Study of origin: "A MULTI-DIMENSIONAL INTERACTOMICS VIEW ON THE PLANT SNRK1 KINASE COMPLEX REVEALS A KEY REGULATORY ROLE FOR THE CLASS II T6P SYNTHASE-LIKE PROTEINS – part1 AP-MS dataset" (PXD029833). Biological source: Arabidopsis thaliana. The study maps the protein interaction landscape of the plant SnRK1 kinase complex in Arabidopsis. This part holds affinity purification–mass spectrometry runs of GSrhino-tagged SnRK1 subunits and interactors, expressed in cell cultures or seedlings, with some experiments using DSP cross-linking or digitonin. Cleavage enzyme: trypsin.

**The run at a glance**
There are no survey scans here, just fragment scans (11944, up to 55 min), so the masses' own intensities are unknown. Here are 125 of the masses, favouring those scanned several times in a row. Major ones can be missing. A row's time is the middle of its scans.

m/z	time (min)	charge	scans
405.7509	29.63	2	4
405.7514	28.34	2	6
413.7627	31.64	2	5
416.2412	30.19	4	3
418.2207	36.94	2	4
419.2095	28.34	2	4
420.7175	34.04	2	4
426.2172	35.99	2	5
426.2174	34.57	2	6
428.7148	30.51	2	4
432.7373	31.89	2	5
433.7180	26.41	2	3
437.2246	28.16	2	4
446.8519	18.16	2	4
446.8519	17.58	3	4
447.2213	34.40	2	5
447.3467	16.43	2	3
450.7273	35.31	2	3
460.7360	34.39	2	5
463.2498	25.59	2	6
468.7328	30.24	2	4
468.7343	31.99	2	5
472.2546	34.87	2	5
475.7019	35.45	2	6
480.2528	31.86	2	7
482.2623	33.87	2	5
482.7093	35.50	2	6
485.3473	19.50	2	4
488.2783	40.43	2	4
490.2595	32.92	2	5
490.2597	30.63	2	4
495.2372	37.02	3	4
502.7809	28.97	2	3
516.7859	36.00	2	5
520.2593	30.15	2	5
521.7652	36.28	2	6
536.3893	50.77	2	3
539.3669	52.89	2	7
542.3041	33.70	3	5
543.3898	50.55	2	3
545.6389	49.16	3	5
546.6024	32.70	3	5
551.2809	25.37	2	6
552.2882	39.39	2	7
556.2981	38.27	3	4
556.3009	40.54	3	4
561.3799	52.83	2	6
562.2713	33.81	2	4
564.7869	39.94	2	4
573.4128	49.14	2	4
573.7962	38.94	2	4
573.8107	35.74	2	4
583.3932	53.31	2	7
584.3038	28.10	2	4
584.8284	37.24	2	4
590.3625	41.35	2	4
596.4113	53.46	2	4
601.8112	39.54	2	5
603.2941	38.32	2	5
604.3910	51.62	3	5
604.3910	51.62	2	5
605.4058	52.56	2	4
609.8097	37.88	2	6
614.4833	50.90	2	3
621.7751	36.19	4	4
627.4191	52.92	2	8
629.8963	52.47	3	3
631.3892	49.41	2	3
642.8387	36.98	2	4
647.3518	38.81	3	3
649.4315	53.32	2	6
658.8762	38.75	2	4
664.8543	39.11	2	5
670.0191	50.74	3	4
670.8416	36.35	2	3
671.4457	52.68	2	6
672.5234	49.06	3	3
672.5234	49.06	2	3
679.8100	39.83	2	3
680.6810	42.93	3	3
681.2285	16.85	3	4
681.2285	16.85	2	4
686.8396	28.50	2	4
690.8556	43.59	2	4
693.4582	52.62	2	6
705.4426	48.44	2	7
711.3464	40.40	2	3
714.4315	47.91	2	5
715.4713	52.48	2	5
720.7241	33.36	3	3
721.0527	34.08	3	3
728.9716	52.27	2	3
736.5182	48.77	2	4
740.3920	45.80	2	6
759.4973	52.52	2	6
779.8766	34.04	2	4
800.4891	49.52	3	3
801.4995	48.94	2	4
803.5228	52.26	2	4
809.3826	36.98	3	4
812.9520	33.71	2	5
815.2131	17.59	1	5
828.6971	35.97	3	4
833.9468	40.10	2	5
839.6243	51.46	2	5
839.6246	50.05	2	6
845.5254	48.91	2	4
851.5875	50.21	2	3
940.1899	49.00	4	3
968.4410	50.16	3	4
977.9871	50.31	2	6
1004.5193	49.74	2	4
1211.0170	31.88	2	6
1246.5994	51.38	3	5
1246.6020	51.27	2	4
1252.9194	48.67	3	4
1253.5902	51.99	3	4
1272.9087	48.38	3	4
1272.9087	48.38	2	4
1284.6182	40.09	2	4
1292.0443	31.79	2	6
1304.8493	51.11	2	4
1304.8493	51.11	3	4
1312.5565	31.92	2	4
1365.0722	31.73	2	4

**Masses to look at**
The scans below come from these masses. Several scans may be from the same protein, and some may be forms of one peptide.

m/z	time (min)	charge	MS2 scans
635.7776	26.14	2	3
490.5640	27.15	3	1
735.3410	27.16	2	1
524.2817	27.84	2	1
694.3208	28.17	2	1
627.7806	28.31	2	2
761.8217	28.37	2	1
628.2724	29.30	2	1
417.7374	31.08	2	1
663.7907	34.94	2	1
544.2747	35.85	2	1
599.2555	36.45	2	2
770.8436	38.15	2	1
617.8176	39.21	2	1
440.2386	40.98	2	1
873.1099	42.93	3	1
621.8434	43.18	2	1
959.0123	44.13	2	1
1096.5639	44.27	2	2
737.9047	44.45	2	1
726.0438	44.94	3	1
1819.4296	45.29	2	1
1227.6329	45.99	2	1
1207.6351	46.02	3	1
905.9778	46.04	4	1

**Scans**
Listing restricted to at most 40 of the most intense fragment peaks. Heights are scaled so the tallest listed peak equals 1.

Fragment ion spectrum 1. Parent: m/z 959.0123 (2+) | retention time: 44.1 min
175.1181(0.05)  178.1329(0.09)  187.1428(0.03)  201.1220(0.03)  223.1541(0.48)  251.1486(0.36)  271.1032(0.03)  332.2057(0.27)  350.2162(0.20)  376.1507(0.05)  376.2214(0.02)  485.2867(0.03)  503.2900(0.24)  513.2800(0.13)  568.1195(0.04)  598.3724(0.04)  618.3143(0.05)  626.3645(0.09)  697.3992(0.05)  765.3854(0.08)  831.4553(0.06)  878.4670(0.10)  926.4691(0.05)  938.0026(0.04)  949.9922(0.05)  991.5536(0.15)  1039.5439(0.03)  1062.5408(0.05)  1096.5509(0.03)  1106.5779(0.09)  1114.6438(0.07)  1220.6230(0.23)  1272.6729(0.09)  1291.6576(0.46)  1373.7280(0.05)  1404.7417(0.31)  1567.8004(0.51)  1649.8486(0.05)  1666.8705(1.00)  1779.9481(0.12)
Assignment: HIVYLANDILFDSLQR
Confidence: confident
Not ruled out: none
Protein: SUPPRESSOR-OF-WHITE-APRICOT/SURP RNA-binding domain containing protein 1 (SWAP1, O49570)
Marked peaks:
1666.8705,y14
1567.8004,y13
223.1541,a2
1291.6576,y11
251.1486,b2
1404.7417,y12
332.2057,b3-H2O
503.2900,y4
1220.6230,y10
350.2162,b3
991.5536,y8
513.2800,b4
1779.9481,y15
878.4670,y7
1106.5779,y9
626.3645,b5
765.3854,y6
175.1181,y1
926.4691,b8
697.3992,b6
618.3143,y5
1649.8486,y14-NH3
598.3724,a5
485.2867,a4
1039.5439,b9
201.1220,int(SL)
376.2214,int(IVY)

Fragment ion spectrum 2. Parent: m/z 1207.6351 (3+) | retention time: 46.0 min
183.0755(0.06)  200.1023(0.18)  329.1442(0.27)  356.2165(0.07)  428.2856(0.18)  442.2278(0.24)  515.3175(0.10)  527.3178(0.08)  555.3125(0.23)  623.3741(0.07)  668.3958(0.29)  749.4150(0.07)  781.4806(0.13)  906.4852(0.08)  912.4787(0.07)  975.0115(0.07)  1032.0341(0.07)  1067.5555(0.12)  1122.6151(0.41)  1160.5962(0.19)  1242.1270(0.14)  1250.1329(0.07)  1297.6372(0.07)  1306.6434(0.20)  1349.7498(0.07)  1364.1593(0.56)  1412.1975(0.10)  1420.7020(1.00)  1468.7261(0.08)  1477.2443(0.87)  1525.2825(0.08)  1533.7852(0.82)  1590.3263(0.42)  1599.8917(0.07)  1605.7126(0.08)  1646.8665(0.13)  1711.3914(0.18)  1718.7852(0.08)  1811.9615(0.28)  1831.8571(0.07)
Assignment: AQELLLILDEYWANHPDLHNIPIYYASPLAK
Confidence: confident
Not ruled out: none
Protein: Cleavage and polyadenylation specificity factor subunit 3-I (CPSF73-I, Q9C952)
Marked peaks:
1420.7020,y24^2
1477.2443,y25^2
1533.7852,y26^2
1364.1593,y23^2
1590.3263,y27^2
1122.6151,y10
668.3958,b6
1811.9615,y16
329.1442,b3
442.2278,b4
555.3125,b5
1306.6434,y22^2
1160.5962,y20^2
428.2856,y4
1711.3914,y29^2
200.1023,b2
1242.1270,y21^2
781.4806,b7
1646.8665,y28^2
1067.5555,y19^2
1412.1975,y24-NH3^2
515.3175,y5
1525.2825,y26-NH3^2
906.4852,y16^2
527.3178,a5
1468.7261,y25-NH3^2
1349.7498,y12
912.4787,y8
975.0115,y17^2
1032.0341,y18^2
749.4150,y7
1250.1329,b21^2
1297.6372,y22-H2O^2
1599.8917,y14
356.2165,int(ELL)
183.0755,b2-NH3

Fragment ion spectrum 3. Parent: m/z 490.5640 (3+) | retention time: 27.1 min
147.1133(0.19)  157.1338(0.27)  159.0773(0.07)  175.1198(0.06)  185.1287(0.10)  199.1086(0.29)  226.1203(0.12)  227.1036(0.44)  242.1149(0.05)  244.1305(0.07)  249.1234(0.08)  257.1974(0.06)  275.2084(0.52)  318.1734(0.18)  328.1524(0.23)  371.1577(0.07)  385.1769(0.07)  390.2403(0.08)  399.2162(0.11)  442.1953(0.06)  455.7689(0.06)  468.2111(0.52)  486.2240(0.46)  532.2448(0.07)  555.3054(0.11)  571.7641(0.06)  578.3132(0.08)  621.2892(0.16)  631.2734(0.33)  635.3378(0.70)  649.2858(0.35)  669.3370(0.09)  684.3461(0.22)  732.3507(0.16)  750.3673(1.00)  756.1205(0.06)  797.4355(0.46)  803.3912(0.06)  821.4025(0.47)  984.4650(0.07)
Assignment: PETGTYADGSTDKK
Confidence: confident
Not ruled out: none
Protein: SUPPRESSOR-OF-WHITE-APRICOT/SURP RNA-binding domain containing protein 1 (SWAP1, O49570)
Marked peaks:
750.3673,y7
635.3378,y6
275.2084,y2
468.2111,b5-H2O
821.4025,y8
486.2240,b5
227.1036,b2
649.2858,b6
631.2734,b6-H2O
199.1086,a2
328.1524,b3
147.1133,y1
318.1734,y6^2
621.2892,a6
732.3507,y7-H2O
390.2403,y3
578.3132,y5
385.1769,b4
159.0773,int(TG)
984.4650,y9
244.1305,int(DK)
803.3912,y8-H2O
257.1974,y2-H2O

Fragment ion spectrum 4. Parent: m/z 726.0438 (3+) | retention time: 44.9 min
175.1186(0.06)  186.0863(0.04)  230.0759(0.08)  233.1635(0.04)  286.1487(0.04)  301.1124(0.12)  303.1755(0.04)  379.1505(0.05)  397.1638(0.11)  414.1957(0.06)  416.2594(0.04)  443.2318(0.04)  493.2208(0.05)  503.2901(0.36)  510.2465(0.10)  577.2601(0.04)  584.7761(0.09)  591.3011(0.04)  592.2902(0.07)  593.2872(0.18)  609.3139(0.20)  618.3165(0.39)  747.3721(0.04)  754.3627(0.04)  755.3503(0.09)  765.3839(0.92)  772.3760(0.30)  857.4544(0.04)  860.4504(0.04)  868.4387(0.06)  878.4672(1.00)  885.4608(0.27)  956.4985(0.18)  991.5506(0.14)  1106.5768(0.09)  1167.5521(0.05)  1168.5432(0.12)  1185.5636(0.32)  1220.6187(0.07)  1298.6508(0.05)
Compared with scan 1, the neutral mass is about 259.10 Da heavier. The peaks in common include scan 1's y1, y4, y5, y6, y7, y8, y9 and y10. Moved by the same mass: scan 1's b2 to 510.2465 (b4 here), b3 to 609.3139 (b5 here), b4 to 772.3760 (b6 here), b5 to 885.4608 (b7 here), b6 to 956.4985 (b8 here).
Assignment: QMHIVYLANDILFDSLQR
Confidence: confident
Not ruled out: none
Protein: SUPPRESSOR-OF-WHITE-APRICOT/SURP RNA-binding domain containing protein 1 (SWAP1, O49570)
Marked peaks:
878.4672,y7
765.3839,y6
618.3165,y5
503.2901,y4
1185.5636,b10
772.3760,b6
885.4608,b7
609.3139,b5
593.2872,b10^2
956.4985,b8
991.5506,y8
1168.5432,b10-NH3
301.1124,int(AND)
397.1638,b3
510.2465,b4
584.7761,b10-NH3^2
1106.5768,y9
755.3503,b6-NH3
230.0759,int(ND)
592.2902,b5-NH3
1220.6187,y10
175.1186,y1
414.1957,int(LAND)
868.4387,b7-NH3
493.2208,b4-NH3
1167.5521,b10-H2O
1298.6508,b11
379.1505,b3-H2O
416.2594,y3
443.2318,b7^2
286.1487,y2-NH3
591.3011,b5-H2O
186.0863,int(AN)
747.3721,y6-H2O
303.1755,y2
860.4504,y7-H2O
754.3627,b6-H2O

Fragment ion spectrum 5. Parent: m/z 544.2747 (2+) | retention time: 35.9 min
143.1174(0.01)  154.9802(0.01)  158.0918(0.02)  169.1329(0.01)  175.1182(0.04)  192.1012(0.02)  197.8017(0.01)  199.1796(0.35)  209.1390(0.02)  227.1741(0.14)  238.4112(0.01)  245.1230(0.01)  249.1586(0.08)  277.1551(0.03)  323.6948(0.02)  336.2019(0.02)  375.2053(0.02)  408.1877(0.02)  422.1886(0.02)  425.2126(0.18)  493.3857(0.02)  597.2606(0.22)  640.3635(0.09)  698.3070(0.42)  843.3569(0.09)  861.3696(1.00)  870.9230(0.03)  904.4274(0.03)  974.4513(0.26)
Assignment: ILYTGDYSR
Confidence: confident
Not ruled out: none
Protein: Cleavage and polyadenylation specificity factor subunit 3-I (CPSF73-I, Q9C952)
Marked peaks:
861.3696,y7
698.3070,y6
199.1796,a2
974.4513,y8
597.2606,y5
425.2126,y3
227.1741,b2
843.3569,y7-H2O
249.1586,int(LY-CO)
175.1182,y1
277.1551,int(LY)
408.1877,y3-NH3
158.0918,y1-NH3
245.1230,y2-NH3

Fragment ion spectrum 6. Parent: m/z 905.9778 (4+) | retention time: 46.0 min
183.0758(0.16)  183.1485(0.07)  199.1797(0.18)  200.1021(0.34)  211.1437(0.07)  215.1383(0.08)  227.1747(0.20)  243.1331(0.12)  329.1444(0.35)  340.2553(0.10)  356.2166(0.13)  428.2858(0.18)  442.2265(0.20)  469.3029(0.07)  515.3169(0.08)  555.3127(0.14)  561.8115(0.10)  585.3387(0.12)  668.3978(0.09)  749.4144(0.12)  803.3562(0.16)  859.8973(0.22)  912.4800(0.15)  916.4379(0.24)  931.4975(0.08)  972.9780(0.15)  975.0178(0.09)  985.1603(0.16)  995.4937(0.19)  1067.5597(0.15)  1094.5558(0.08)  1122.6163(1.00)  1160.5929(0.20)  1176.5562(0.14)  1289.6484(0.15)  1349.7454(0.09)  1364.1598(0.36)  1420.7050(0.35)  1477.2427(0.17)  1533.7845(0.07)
Same neutral mass as scan 2, at another charge and at about the same time. Recurring here: scan 2's y12, y17^2, y19^2, y20^2, y23^2, y24^2, y25^2 and y26^2.
Assignment: AQELLLILDEYWANHPDLHNIPIYYASPLAK
Confidence: confident
Not ruled out: none
Protein: Cleavage and polyadenylation specificity factor subunit 3-I (CPSF73-I, Q9C952)
Marked peaks:
1122.6163,y10
1364.1598,y23^2
1420.7050,y24^2
329.1444,b3
200.1021,b2
227.1747,int(LL)
1160.5929,y20^2
442.2265,b4
428.2858,y4
199.1797,int(LL-CO)
1477.2427,y25^2
985.1603,y25^3
183.0758,b2-NH3
1289.6484,b22-H2O^2
1067.5597,y19^2
912.4800,y8
555.3127,b5
356.2166,int(ELL)
749.4144,y7
243.1331,int(EL)
561.8115,y10^2
975.0178,y17^2
1349.7454,y12
668.3978,b6
215.1383,int(EL-CO)
515.3169,y5
1533.7845,y26^2
211.1437,int(IP)
183.1485,int(IP-CO)
469.3029,int(ELLL)

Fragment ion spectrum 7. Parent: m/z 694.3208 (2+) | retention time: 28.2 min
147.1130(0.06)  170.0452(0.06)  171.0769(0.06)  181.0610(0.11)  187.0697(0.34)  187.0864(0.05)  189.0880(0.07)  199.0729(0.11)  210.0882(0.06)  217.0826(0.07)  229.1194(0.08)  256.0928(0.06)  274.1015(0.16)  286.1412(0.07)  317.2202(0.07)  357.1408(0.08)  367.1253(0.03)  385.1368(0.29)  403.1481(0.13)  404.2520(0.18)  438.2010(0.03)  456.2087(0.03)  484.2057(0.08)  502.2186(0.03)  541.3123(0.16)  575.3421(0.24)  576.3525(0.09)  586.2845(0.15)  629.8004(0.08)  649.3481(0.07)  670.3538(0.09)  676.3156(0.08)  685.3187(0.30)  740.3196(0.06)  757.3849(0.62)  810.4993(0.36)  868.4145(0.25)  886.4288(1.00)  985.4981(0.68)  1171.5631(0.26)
Assignment: ESGEVESEHSGLK
Confidence: confident
Not ruled out: none
Protein: Cleavage and polyadenylation specificity factor subunit 3-I (CPSF73-I, Q9C952)
Marked peaks:
886.4288,y8
985.4981,y9
757.3849,y7
685.3187,prec-H2O^2
385.1368,b4-H2O
1171.5631,y11
868.4145,y8-H2O
404.2520,y4
541.3123,y5
274.1015,b3
586.2845,y11^2
403.1481,b4
199.0729,b2-H2O
670.3538,y6
484.2057,b5-H2O
229.1194,int(EV)
629.8004,y12^2
317.2202,y3
217.0826,b2
286.1412,int(GEV)
189.0880,a2
256.0928,b3-H2O
147.1130,y1
502.2186,b5

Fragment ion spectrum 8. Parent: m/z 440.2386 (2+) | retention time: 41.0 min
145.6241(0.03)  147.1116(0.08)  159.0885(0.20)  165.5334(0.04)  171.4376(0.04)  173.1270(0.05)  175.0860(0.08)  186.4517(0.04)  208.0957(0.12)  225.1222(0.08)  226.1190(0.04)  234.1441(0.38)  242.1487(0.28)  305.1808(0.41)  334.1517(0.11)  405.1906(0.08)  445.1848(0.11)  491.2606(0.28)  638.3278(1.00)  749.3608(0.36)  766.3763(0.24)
Assignment: LQFWASK
Confidence: confident
Not ruled out: none
Protein: SUPPRESSOR-OF-WHITE-APRICOT/SURP RNA-binding domain containing protein 1 (SWAP1, O49570)
Marked peaks:
638.3278,y5
305.1808,y3
234.1441,y2
749.3608,y6-NH3
242.1487,b2
491.2606,y4
334.1517,int(FW)
225.1222,b2-NH3
405.1906,int(FWA)
147.1116,y1

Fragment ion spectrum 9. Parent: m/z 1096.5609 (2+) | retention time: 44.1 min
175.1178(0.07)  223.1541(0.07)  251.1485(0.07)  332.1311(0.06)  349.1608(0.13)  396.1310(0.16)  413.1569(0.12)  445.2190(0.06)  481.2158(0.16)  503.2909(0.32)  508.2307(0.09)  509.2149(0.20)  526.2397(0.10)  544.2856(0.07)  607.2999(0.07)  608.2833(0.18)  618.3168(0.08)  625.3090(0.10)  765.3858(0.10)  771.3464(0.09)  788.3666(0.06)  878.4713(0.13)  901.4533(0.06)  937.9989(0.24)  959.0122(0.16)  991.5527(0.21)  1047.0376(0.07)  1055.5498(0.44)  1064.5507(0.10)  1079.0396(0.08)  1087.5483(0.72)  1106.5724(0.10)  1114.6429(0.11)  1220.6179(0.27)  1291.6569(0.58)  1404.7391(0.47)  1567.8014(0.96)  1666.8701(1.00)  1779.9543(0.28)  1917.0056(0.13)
Relative to scan 4, the neutral mass is about 16.00 Da heavier. The peaks in common include scan 4's y1, y4, y5, y6, y7, y8, y9 and y10. Moved by the same mass: scan 4's b3 to 413.1569, b4 to 526.2397, b5 to 625.3090, b6 to 788.3666, b7 to 901.4533.
Assignment: QM[+15.9949]HIVYLANDILFDSLQR
Confidence: confident
Not ruled out: none
Protein: SUPPRESSOR-OF-WHITE-APRICOT/SURP RNA-binding domain containing protein 1 (SWAP1, O49570)
Marked peaks:
1666.8701,y14
1567.8014,y13
1087.5483,prec-H2O^2
1291.6569,y11
1404.7391,y12
503.2909,y4
1779.9543,y15
1220.6179,y10
991.5527,y8
509.2149,b4-NH3
608.2833,b5-NH3
959.0122,y16^2
396.1310,b3-NH3
878.4713,y7
1917.0056,y16
349.1608,b3-CH4SO
413.1569,b3
1064.5507,prec-CH4SO^2
765.3858,y6
625.3090,b5
526.2397,b4
1106.5724,y9
771.3464,b6-NH3
508.2307,b4-H2O
618.3168,y5
223.1541,int(HI-CO)
175.1178,y1
607.2999,b5-H2O
251.1485,int(HI)
788.3666,b6
901.4533,b7

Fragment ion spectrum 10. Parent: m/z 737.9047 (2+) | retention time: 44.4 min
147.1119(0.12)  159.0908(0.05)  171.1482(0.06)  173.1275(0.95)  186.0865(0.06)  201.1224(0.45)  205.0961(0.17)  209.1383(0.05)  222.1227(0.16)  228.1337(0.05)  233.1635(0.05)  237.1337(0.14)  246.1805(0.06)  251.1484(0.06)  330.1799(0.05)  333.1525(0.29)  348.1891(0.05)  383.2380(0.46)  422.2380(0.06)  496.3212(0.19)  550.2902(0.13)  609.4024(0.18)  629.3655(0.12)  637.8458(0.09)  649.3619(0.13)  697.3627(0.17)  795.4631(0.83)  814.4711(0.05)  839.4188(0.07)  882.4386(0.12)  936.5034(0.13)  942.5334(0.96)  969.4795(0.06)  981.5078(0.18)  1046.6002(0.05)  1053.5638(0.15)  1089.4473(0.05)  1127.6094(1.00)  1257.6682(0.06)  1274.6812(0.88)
Assignment: SIFGQFGELLHVK
Confidence: confident
Not ruled out: none
Protein: Polyadenylate-binding protein RBP45A (RBP45A, Q9FPJ8)
Marked peaks:
1127.6094,y10
942.5334,y8
173.1275,a2
1274.6812,y11
795.4631,y7
383.2380,y3
201.1224,b2
333.1525,int(FGQ)
496.3212,y4
609.4024,y5
205.0961,int(FG)
1053.5638,y9-NH3
237.1337,int(HV)
147.1119,y1
637.8458,y11^2
186.0865,int(GQ)
246.1805,y2
1257.6682,y11-NH3
251.1484,int(LH)
330.1799,b3-H2O
209.1383,int(HV-CO)
348.1891,b3

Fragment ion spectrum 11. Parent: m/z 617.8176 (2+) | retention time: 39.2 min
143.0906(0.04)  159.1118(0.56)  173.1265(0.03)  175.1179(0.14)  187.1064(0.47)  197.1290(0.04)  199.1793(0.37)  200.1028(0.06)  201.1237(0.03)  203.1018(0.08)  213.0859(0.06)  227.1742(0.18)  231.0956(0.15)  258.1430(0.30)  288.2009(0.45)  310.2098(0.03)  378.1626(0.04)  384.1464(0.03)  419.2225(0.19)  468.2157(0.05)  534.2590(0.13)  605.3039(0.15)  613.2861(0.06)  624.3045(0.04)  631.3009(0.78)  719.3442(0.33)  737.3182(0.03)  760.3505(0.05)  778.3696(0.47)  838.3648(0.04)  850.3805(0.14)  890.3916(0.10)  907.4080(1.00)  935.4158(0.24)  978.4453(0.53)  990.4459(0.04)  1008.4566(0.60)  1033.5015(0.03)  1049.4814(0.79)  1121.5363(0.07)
Assignment: LLTEFPDGNTK
Confidence: confident
Not ruled out: none
Protein: Cleavage and polyadenylation specificity factor subunit 3-I (CPSF73-I, Q9C952)
Marked peaks:
907.4080,y8
631.3009,y6
1008.4566,y9
778.3696,y7
199.1793,a2
419.2225,y4
227.1742,b2
231.0956,int(TE)
890.3916,y8-NH3
203.1018,int(TE-CO)
1121.5363,y10
213.0859,int(PD)
613.2861,y6-H2O
378.1626,int(TEF)
990.4459,y9-H2O
384.1464,int(PDGN)
310.2098,b3-H2O

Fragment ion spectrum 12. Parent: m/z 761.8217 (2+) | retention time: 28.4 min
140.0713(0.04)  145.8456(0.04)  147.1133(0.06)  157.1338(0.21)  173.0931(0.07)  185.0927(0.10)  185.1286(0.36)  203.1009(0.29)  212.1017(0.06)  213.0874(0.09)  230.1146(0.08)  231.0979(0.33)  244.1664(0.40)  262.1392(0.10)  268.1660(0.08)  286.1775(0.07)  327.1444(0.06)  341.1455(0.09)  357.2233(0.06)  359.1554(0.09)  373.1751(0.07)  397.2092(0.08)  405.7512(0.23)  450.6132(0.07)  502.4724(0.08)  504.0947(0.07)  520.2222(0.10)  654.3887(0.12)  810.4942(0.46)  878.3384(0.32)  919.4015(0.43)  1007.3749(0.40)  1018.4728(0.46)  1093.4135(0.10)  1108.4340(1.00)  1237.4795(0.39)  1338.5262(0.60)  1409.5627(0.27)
Assignment: IATETEDENEEDK
Confidence: confident
Not ruled out: none
Protein: hypothetical protein (At3g13940, A0A7G2EPU5)
Marked peaks:
1108.4340,y9
1338.5262,y11
1007.3749,y8
1237.4795,y10
185.1286,b2
231.0979,int(TE)
878.3384,y7
1409.5627,y12
157.1338,a2
262.1392,y2
520.2222,y4
213.0874,int(TE-H2O)
397.2092,b4-H2O
268.1660,b3-H2O
373.1751,y3-H2O
173.0931,int(AT)
286.1775,b3
147.1133,y1

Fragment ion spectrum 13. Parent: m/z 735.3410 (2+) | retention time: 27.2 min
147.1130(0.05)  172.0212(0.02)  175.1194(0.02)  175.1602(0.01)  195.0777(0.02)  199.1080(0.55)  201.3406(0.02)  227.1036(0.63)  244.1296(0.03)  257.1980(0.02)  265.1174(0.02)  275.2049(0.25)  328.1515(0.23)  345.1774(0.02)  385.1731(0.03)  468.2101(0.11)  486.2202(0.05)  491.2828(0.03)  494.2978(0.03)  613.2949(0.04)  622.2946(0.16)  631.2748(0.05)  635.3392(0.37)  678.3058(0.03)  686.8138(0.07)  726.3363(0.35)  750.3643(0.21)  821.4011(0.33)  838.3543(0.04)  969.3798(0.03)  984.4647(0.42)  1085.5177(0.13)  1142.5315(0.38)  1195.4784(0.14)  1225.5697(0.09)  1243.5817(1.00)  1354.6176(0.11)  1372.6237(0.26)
The same neutral mass as scan 3, in a different charge state and at about the same time. Shared peaks include scan 3's b4, b5, y1, y2, y6, y7, y8 and y9.
Assignment: PETGTYADGSTDKK
Confidence: confident
Not ruled out: none
Protein: SUPPRESSOR-OF-WHITE-APRICOT/SURP RNA-binding domain containing protein 1 (SWAP1, O49570)
Marked peaks:
1243.5817,y12
227.1036,b2
199.1080,a2
984.4647,y9
1142.5315,y11
635.3392,y6
726.3363,prec-H2O^2
821.4011,y8
1372.6237,y13
275.2049,y2
328.1515,b3
750.3643,y7
622.2946,y12^2
1195.4784,b12
1085.5177,y10
468.2101,b5-H2O
1354.6176,y13-H2O
1225.5697,y12-H2O
686.8138,y13^2
486.2202,b5
631.2748,b6-H2O
147.1130,y1
613.2949,y12-H2O^2
678.3058,y13-NH3^2
491.2828,y4
385.1731,b4
244.1296,int(DK)
257.1980,y2-H2O
345.1774,int(TDK)
265.1174,int(TY)

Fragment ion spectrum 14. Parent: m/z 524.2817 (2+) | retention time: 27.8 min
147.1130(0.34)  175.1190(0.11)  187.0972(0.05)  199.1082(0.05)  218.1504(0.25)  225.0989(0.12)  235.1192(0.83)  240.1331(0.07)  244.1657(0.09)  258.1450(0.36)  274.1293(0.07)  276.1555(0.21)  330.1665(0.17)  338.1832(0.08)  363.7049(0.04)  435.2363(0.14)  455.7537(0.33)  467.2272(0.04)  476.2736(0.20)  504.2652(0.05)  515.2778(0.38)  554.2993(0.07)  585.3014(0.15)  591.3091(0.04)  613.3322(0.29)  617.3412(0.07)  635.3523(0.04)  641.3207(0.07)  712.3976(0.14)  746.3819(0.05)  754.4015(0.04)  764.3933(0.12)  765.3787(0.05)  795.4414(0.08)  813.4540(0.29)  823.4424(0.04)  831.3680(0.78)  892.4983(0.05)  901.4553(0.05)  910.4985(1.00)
Assignment: HPTVHSIEK
Confidence: confident
Not ruled out: none
Protein: Flocculation protein (DUF1296) (At3g07660, Q0WUY5)
Marked peaks:
910.4985,y8
235.1192,b2
515.2778,prec-H2O^2
258.1450,y2-H2O
147.1130,y1
455.7537,y8^2
813.4540,y7
613.3322,y5
276.1555,y2
476.2736,y4
330.1665,b6^2
435.2363,b4
712.3976,y6
225.0989,int(HS)
795.4414,y7-H2O
338.1832,int(TVH)
641.3207,b6-H2O
901.4553,b8
199.1082,int(PT)
892.4983,y8-H2O
635.3523,int(PTVHSI)
754.4015,b7-H2O
467.2272,int(HSIE)

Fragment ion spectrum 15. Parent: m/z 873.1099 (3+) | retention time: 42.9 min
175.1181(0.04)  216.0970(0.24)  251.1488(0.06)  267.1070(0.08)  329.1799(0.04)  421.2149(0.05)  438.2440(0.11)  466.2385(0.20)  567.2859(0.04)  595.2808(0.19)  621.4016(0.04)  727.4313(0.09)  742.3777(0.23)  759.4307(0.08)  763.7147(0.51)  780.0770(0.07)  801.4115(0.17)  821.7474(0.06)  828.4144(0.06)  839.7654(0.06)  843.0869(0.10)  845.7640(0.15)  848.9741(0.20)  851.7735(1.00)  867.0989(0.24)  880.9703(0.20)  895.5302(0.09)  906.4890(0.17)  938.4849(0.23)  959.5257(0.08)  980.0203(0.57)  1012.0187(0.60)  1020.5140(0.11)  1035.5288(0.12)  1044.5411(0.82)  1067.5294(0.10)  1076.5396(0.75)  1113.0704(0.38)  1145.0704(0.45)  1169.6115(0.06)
Assignment: TNLHEFDNEALAFRPILGSM[+15.9949]LGR
Confidence: fairly confident
Not ruled out: none
Protein: SUPPRESSOR-OF-WHITE-APRICOT/SURP RNA-binding domain containing protein 1 (SWAP1, O49570)
Marked peaks:
851.7735,prec-CH4SO^3
1044.5411,y19-CH4SO^2
1076.5396,y19^2
1012.0187,y18^2
980.0203,y18-CH4SO^2
763.7147,y20^3
1145.0704,y20^2
1113.0704,y20-CH4SO^2
867.0989,prec-H2O^3
216.0970,b2
938.4849,y17^2
466.2385,b4
880.9703,y16^2
848.9741,y16-CH4SO^2
595.2808,b5
801.4115,y21^3
906.4890,y17-CH4SO^2
438.2440,a4
1067.5294,y19-H2O^2
727.4313,y14-CH4SO^2
895.5302,y9-CH4SO
959.5257,y9
759.4307,y14^2
567.2859,a5
329.1799,b3
175.1181,y1

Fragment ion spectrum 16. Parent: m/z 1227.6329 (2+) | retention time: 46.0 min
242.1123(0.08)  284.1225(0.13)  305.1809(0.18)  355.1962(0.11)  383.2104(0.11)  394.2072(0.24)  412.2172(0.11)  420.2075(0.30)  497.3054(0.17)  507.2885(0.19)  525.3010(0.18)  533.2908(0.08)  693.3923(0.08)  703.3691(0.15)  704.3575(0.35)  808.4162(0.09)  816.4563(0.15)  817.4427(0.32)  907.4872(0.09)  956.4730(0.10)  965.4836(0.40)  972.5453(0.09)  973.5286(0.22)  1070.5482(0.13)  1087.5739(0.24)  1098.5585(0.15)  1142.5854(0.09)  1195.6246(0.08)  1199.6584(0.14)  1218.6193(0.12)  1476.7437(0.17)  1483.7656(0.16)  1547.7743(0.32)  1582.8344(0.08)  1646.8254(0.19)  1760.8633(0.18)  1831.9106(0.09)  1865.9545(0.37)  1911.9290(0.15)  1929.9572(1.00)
Assignment: GLSGPLPADVAM[+15.9949]ELNGVLGNLN[+0.9840]GTK
Confidence: confident
Not ruled out: none
Protein: SUPPRESSOR-OF-WHITE-APRICOT/SURP RNA-binding domain containing protein 1 (SWAP1, O49570)
Marked peaks:
1929.9572,y19
965.4836,y19^2
1865.9545,y19-CH4SO
704.3575,y7
1547.7743,y15
817.4427,y8
420.2075,y4
394.2072,b5-H2O
1087.5739,y11
973.5286,y10
507.2885,b6-H2O
1646.8254,y16
305.1809,y3
525.3010,b6
497.3054,a6
1476.7437,y14
1483.7656,y15-CH4SO
1911.9290,y19-H2O
1070.5482,y21^2
284.1225,int(PAD)
1218.6193,prec-H2O^2
355.1962,int(LSGP)
412.2172,b5
956.4730,y19-H2O^2
1142.5854,y23^2
907.4872,b10
808.4162,b9
1195.6246,prec-CH4SO^2
242.1123,int(SGP)
533.2908,y5
693.3923,b8
1582.8344,y16-CH4SO

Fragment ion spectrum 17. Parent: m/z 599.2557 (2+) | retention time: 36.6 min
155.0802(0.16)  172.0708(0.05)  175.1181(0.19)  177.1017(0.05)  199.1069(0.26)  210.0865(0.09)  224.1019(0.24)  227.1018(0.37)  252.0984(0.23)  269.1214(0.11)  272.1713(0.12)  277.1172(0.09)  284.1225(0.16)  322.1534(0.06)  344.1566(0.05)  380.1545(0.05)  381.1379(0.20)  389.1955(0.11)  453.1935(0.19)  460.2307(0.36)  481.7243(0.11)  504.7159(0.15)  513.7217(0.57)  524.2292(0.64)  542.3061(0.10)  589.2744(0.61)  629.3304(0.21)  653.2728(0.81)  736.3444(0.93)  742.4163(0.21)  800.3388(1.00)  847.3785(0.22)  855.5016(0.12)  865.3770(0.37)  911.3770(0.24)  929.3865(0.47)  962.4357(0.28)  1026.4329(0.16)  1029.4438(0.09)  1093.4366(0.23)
Assignment: NGPEFEAMM[+15.9949]R
Confidence: fairly confident
Not ruled out: NGPEFEAM[+15.9949]MR (doubtful)
Same sequence; the site is what is uncertain.
Protein: SUPPRESSOR-OF-WHITE-APRICOT/SURP RNA-binding domain containing protein 1 (SWAP1, O49570)
Marked peaks, taking the likeliest candidate:
800.3388,y6
736.3444,y6-CH4SO
653.2728,y5
524.2292,y4
589.2744,y5-CH4SO
513.7217,y8^2
929.3865,y7
227.1018,int(PE)
865.3770,y7-CH4SO
460.2307,y4-CH4SO
962.4357,y8-CH4SO
199.1069,int(PE-CO)
911.3770,y7-H2O
252.0984,b3-NH3
381.1379,b4-NH3
453.1935,y3
175.1181,y1
1026.4329,y8
284.1225,int(GPE)
155.0802,int(GP)
504.7159,y8-H2O^2
389.1955,y3-CH4SO
269.1214,b3
481.7243,y8-CH4SO^2
277.1172,int(EF)
322.1534,y2
380.1545,b4-H2O
172.0708,b2

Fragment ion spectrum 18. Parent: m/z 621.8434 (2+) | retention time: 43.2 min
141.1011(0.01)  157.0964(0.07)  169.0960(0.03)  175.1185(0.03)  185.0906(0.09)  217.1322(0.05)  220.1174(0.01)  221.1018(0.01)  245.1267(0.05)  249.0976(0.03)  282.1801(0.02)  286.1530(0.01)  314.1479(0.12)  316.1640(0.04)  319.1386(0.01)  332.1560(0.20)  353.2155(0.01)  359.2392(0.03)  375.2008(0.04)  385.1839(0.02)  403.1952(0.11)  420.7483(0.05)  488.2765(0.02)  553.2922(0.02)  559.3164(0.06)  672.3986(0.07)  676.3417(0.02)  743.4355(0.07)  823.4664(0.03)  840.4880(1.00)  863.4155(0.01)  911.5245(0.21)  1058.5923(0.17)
Assignment: SPFAPALAEALR
Confidence: confident
Not ruled out: none
Protein: SUPPRESSOR-OF-WHITE-APRICOT/SURP RNA-binding domain containing protein 1 (SWAP1, O49570)
Marked peaks:
840.4880,y8
911.5245,y9
332.1560,b3
1058.5923,y10
314.1479,b3-H2O
403.1952,b4
185.0906,b2
672.3986,y6
157.0964,a2
743.4355,y7
559.3164,y5
420.7483,y8^2
217.1322,int(PF-CO)
245.1267,int(PF)
375.2008,a4
316.1640,int(PFA)
359.2392,y3
175.1185,y1
823.4664,y8-NH3
169.0960,int(AP)
385.1839,b4-H2O
488.2765,y4
282.1801,int(PAL)
553.2922,int(PALAEA)
141.1011,int(AP-CO)
353.2155,int(APAL)

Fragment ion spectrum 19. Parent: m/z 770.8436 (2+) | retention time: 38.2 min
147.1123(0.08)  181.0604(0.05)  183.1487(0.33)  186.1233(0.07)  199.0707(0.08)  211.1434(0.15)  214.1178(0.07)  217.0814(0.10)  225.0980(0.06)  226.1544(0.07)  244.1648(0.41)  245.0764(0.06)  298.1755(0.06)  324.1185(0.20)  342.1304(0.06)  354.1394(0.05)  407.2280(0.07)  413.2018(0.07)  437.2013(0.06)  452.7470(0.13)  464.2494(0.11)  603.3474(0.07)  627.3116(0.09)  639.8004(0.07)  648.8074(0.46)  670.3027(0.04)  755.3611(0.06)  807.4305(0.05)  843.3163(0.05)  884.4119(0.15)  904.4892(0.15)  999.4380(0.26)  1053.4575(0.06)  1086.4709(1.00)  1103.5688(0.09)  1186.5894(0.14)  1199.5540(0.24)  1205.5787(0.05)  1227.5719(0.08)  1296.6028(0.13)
Assignment: EDPLSDEQYGYPK
Confidence: confident
Not ruled out: none
Protein: Spliceosome-associated protein 130 A (SAP130A, P0DKL4)
Marked peaks:
1086.4709,y9
648.8074,y11^2
244.1648,y2
183.1487,int(PL-CO)
999.4380,y8
1199.5540,y10
324.1185,b3-H2O
884.4119,y7
211.1434,int(PL)
1296.6028,y11
464.2494,y4
217.0814,a2
627.3116,y5
147.1123,y1
226.1544,y2-H2O
413.2018,int(DPLS)
639.8004,y11-H2O^2
407.2280,y3
245.0764,b2
298.1755,int(PLS)
342.1304,b3
437.2013,b4-H2O
670.3027,int(PLSDEQ)

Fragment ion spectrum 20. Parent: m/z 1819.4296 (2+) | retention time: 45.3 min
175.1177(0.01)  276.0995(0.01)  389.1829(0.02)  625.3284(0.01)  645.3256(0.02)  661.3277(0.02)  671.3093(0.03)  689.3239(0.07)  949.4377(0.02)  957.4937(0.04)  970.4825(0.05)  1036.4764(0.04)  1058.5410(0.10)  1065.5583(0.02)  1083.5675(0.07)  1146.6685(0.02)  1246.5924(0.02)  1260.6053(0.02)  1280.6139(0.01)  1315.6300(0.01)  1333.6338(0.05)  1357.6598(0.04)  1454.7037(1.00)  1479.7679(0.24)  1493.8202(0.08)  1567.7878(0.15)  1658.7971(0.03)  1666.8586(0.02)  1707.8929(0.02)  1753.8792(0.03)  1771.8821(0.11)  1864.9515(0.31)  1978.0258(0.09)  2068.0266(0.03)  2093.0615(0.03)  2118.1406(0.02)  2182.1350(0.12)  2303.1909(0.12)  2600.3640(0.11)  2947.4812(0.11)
Assignment: M[+15.9949]QIGSGVPYSPLSPLDIPTVIPPSDTPQSEVLER isolated at M+2
Confidence: confident
Not ruled out: none
Protein: SUPPRESSOR-OF-WHITE-APRICOT/SURP RNA-binding domain containing protein 1 (SWAP1, O49570)
Marked peaks:
1454.7037,y13
1864.9515,y17
1479.7679,b15-CH4SO
1567.7878,y14
2303.1909,y21
2182.1350,b21
2600.3640,y24
1771.8821,b17
1058.5410,y9
1978.0258,y18
689.3239,b7
1333.6338,b13
1357.6598,y12
957.4937,y8
1036.4764,b10
1753.8792,b17-H2O
1658.7971,b16
671.3093,b7-H2O
2093.0615,y19
1666.8586,y15
661.3277,a7
2118.1406,b21-CH4SO
1260.6053,y11
949.4377,b9
1707.8929,b17-CH4SO
389.1829,b3
276.0995,b2
625.3284,b7-CH4SO
1315.6300,b13-H2O
175.1177,y1

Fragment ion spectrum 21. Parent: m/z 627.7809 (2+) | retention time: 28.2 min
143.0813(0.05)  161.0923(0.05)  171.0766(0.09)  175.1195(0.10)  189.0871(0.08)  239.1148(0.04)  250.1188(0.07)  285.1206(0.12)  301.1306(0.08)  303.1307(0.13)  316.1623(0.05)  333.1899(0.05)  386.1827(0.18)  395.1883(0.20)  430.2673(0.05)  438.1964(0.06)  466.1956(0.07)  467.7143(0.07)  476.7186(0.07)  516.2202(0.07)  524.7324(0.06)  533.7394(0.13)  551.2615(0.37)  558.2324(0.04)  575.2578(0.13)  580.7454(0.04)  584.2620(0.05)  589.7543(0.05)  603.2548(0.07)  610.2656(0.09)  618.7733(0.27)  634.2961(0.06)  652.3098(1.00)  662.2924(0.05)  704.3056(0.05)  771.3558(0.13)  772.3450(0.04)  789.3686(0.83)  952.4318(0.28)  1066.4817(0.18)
Assignment: STNYHTSMSAR
Confidence: confident
Not ruled out: none
Protein: SUPPRESSOR-OF-WHITE-APRICOT/SURP RNA-binding domain containing protein 1 (SWAP1, O49570)
Marked peaks:
652.3098,y6
789.3686,y7
551.2615,y5
952.4318,y8
618.7733,prec-H2O^2
395.1883,y7^2
386.1827,y7-H2O^2
1066.4817,y9
303.1307,b3
771.3558,y7-H2O
575.2578,y10-H2O^2
533.7394,y9^2
285.1206,b3-H2O
175.1195,y1
171.0766,b2-H2O
301.1306,int(YH)
189.0871,b2
603.2548,b5
516.2202,int(TNYH)
466.1956,b4
467.7143,y8-H2O^2
476.7186,y8^2
524.7324,y9-H2O^2
438.1964,a4
634.2961,y6-H2O
161.0923,a2
333.1899,y3
704.3056,b6
584.2620,y10^2
316.1623,y3-NH3
772.3450,y7-NH3
239.1148,int(HT)

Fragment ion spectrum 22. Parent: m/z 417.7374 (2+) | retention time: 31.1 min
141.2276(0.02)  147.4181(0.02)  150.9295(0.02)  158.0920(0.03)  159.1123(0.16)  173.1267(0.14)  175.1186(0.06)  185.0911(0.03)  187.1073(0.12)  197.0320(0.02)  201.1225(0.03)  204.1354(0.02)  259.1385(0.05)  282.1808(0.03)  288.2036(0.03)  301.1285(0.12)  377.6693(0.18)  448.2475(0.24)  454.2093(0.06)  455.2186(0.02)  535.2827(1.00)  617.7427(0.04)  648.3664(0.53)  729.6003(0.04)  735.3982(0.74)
Assignment: VSISATTR
Confidence: confident
Not ruled out: none
Protein: Flocculation protein (DUF1296) (At3g07660, Q0WUY5)
Marked peaks:
535.2827,y5
735.3982,y7
648.3664,y6
448.2475,y4
159.1123,a2
173.1267,int(SI-CO)
187.1073,b2
175.1186,y1
259.1385,y2-NH3
282.1808,b3-H2O
158.0920,y1-NH3
201.1225,int(SI)

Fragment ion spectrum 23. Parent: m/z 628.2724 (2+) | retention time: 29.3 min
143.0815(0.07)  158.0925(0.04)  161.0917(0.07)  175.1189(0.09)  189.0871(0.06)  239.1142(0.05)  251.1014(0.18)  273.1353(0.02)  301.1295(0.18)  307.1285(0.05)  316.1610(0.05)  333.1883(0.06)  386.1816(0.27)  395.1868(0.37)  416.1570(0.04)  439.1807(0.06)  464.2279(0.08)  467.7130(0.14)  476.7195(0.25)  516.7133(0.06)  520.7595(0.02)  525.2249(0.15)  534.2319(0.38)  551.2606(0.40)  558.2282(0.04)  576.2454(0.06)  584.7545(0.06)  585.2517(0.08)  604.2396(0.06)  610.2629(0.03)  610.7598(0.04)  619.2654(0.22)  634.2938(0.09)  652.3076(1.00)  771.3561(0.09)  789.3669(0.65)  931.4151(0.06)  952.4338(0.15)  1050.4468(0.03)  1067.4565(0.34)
Relative to scan 21, this peptide measures about 0.98 Da heavier. Shared peaks include that scan's y1, y3, y5, y6, y7, y7^2, y8 and y8^2. Moved by the same mass, divided by the ion's charge: that scan's b5 to 604.2396, y9 to 1067.4565, y9^2 to 534.2319, y10^2 to 584.7545.
Assignment: STN[+0.9840]YHTSMSAR
Confidence: confident
Not ruled out: none
Protein: SUPPRESSOR-OF-WHITE-APRICOT/SURP RNA-binding domain containing protein 1 (SWAP1, O49570)
Marked peaks:
652.3076,y6
789.3669,y7
551.2606,y5
534.2319,y9^2
395.1868,y7^2
1067.4565,y9
386.1816,y7-H2O^2
476.7195,y8^2
619.2654,prec-H2O^2
301.1295,int(YH)
525.2249,y9-H2O^2
952.4338,y8
467.7130,y8-H2O^2
175.1189,y1
634.2938,y6-H2O
771.3561,y7-H2O
464.2279,y4
585.2517,y10^2 13C
161.0917,a2
333.1883,y3
604.2396,b5
584.7545,y10^2
576.2454,y10-NH3^2
189.0871,b2
239.1142,int(HT)
316.1610,y3-NH3
158.0925,y1-NH3
416.1570,int(N[+0.9840]YH)
273.1353,int(YH-CO)

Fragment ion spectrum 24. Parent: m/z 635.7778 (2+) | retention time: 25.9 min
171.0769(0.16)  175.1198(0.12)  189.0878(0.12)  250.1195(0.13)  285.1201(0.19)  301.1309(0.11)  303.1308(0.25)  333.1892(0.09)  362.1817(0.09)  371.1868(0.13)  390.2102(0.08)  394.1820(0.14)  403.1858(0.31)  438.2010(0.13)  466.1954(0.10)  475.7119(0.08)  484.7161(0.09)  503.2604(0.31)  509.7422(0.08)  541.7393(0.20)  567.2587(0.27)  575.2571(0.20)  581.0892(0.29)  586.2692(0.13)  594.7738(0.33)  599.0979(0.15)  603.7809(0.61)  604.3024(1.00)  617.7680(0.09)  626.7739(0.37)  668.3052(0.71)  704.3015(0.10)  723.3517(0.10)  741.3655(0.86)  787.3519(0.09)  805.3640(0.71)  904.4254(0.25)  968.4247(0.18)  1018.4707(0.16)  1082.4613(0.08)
Compared with scan 21, this peptide measures about 15.99 Da heavier. Recurring here: scan 21's b2, b3, b4, b6, y1 and y3. Shifted by that mass, divided by the ion's charge: that scan's y5 to 567.2587, y6 to 668.3052, y7 to 805.3640, y7^2 to 403.1858, y8 to 968.4247.
Assignment: STNYHTSM[+15.9949]SAR
Confidence: confident
Not ruled out: none
Protein: SUPPRESSOR-OF-WHITE-APRICOT/SURP RNA-binding domain containing protein 1 (SWAP1, O49570)
Marked peaks:
604.3024,y6-CH4SO
741.3655,y7-CH4SO
668.3052,y6
805.3640,y7
603.7809,prec-CH4SO^2
626.7739,prec-H2O^2
503.2604,y5-CH4SO
403.1858,y7^2
567.2587,y5
303.1308,b3
904.4254,y8-CH4SO
541.7393,y9^2
285.1201,b3-H2O
968.4247,y8
1018.4707,y9-CH4SO
171.0769,b2-H2O
394.1820,y7-H2O^2
438.2010,a4
371.1868,y7-CH4SO^2
175.1198,y1
189.0878,b2
301.1309,int(YH)
466.1954,b4
704.3015,b6
484.7161,y8^2
787.3519,y7-H2O
333.1892,y3
509.7422,y9-CH4SO^2
475.7119,y8-H2O^2
1082.4613,y9

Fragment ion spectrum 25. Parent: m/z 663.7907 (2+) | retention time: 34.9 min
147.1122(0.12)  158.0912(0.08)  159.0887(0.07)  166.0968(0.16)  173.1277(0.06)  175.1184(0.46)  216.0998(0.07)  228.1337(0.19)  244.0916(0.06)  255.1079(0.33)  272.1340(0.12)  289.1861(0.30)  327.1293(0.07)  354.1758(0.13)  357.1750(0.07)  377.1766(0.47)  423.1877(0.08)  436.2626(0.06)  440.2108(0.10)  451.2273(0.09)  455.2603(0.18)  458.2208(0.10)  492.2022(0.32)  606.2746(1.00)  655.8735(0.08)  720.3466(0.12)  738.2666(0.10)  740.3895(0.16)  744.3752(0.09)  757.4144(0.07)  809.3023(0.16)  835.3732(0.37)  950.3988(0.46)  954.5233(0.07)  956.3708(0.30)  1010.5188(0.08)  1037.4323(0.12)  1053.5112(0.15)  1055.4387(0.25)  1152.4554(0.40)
Assignment: DRVFAMDDSDR
Confidence: confident
Not ruled out: none
Protein: SUPPRESSOR-OF-WHITE-APRICOT/SURP RNA-binding domain containing protein 1 (SWAP1, O49570)
Marked peaks:
606.2746,y10^2
377.1766,y3
950.3988,b8
175.1184,y1
1152.4554,b10
835.3732,b7
255.1079,b2-NH3
492.2022,y4
956.3708,y8
1055.4387,y9
809.3023,y7
354.1758,b3-NH3
720.3466,b6
272.1340,b2
1037.4323,b9
738.2666,y6
158.0912,y1-NH3

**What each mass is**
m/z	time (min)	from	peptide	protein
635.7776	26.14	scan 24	STNYHTSM[+15.9949]SAR	SWAP1
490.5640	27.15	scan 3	PETGTYADGSTDKK	SWAP1
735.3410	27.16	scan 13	PETGTYADGSTDKK	SWAP1
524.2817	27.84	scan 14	HPTVHSIEK	Flocculation protein (DUF1296) (Q0WUY5)
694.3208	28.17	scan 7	ESGEVESEHSGLK	CPSF73-I
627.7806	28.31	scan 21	STNYHTSMSAR	SWAP1
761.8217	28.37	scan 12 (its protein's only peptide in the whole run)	IATETEDENEEDK	hypothetical protein (A0A7G2EPU5) (rests on one peptide)
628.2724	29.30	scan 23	STN[+0.9840]YHTSMSAR	SWAP1
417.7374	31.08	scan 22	VSISATTR	Flocculation protein (DUF1296) (Q0WUY5)
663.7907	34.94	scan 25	DRVFAMDDSDR	SWAP1
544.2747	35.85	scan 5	ILYTGDYSR	CPSF73-I
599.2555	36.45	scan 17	NGPEFEAMM[+15.9949]R (site uncertain)	SWAP1
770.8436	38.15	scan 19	EDPLSDEQYGYPK	SAP130A
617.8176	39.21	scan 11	LLTEFPDGNTK	CPSF73-I
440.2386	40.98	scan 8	LQFWASK	SWAP1
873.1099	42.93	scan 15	TNLHEFDNEALAFRPILGSM[+15.9949]LGR	SWAP1
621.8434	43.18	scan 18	SPFAPALAEALR	SWAP1
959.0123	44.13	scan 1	HIVYLANDILFDSLQR	SWAP1
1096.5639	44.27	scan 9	QM[+15.9949]HIVYLANDILFDSLQR	SWAP1
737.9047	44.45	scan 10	SIFGQFGELLHVK	RBP45A
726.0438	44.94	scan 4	QMHIVYLANDILFDSLQR	SWAP1
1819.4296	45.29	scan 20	M[+15.9949]QIGSGVPYSPLSPLDIPTVIPPSDTPQSEVLER isolated at M+2	SWAP1
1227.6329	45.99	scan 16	GLSGPLPADVAM[+15.9949]ELNGVLGNLN[+0.9840]GTK	SWAP1
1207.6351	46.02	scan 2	AQELLLILDEYWANHPDLHNIPIYYASPLAK	CPSF73-I
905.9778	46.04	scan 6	AQELLLILDEYWANHPDLHNIPIYYASPLAK	CPSF73-I

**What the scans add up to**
- Scans 1, 3, 4, 8, 9, 13, 15, 16, 17, 18, 20, 21, 23, 24 and 25: 11 peptides of SUPPRESSOR-OF-WHITE-APRICOT/SURP RNA-binding domain containing protein 1 (SWAP1, O49570). These scans cover residues 140-149, 262-286, 300-340, 342-364, 383-389, 506-539, 591-604 and 636-646 of its 650 residues.
- Scans 2, 5, 6, 7 and 11: 4 peptides of Cleavage and polyadenylation specificity factor subunit 3-I (CPSF73-I, Q9C952). These scans cover residues 184-192, 256-286, 441-451 and 659-671 of its 693 residues.
- Scans 14 and 22: 2 peptides of Flocculation protein (DUF1296) (At3g07660, Q0WUY5). These scans cover residues 8-15 and 431-439 of its 841 residues.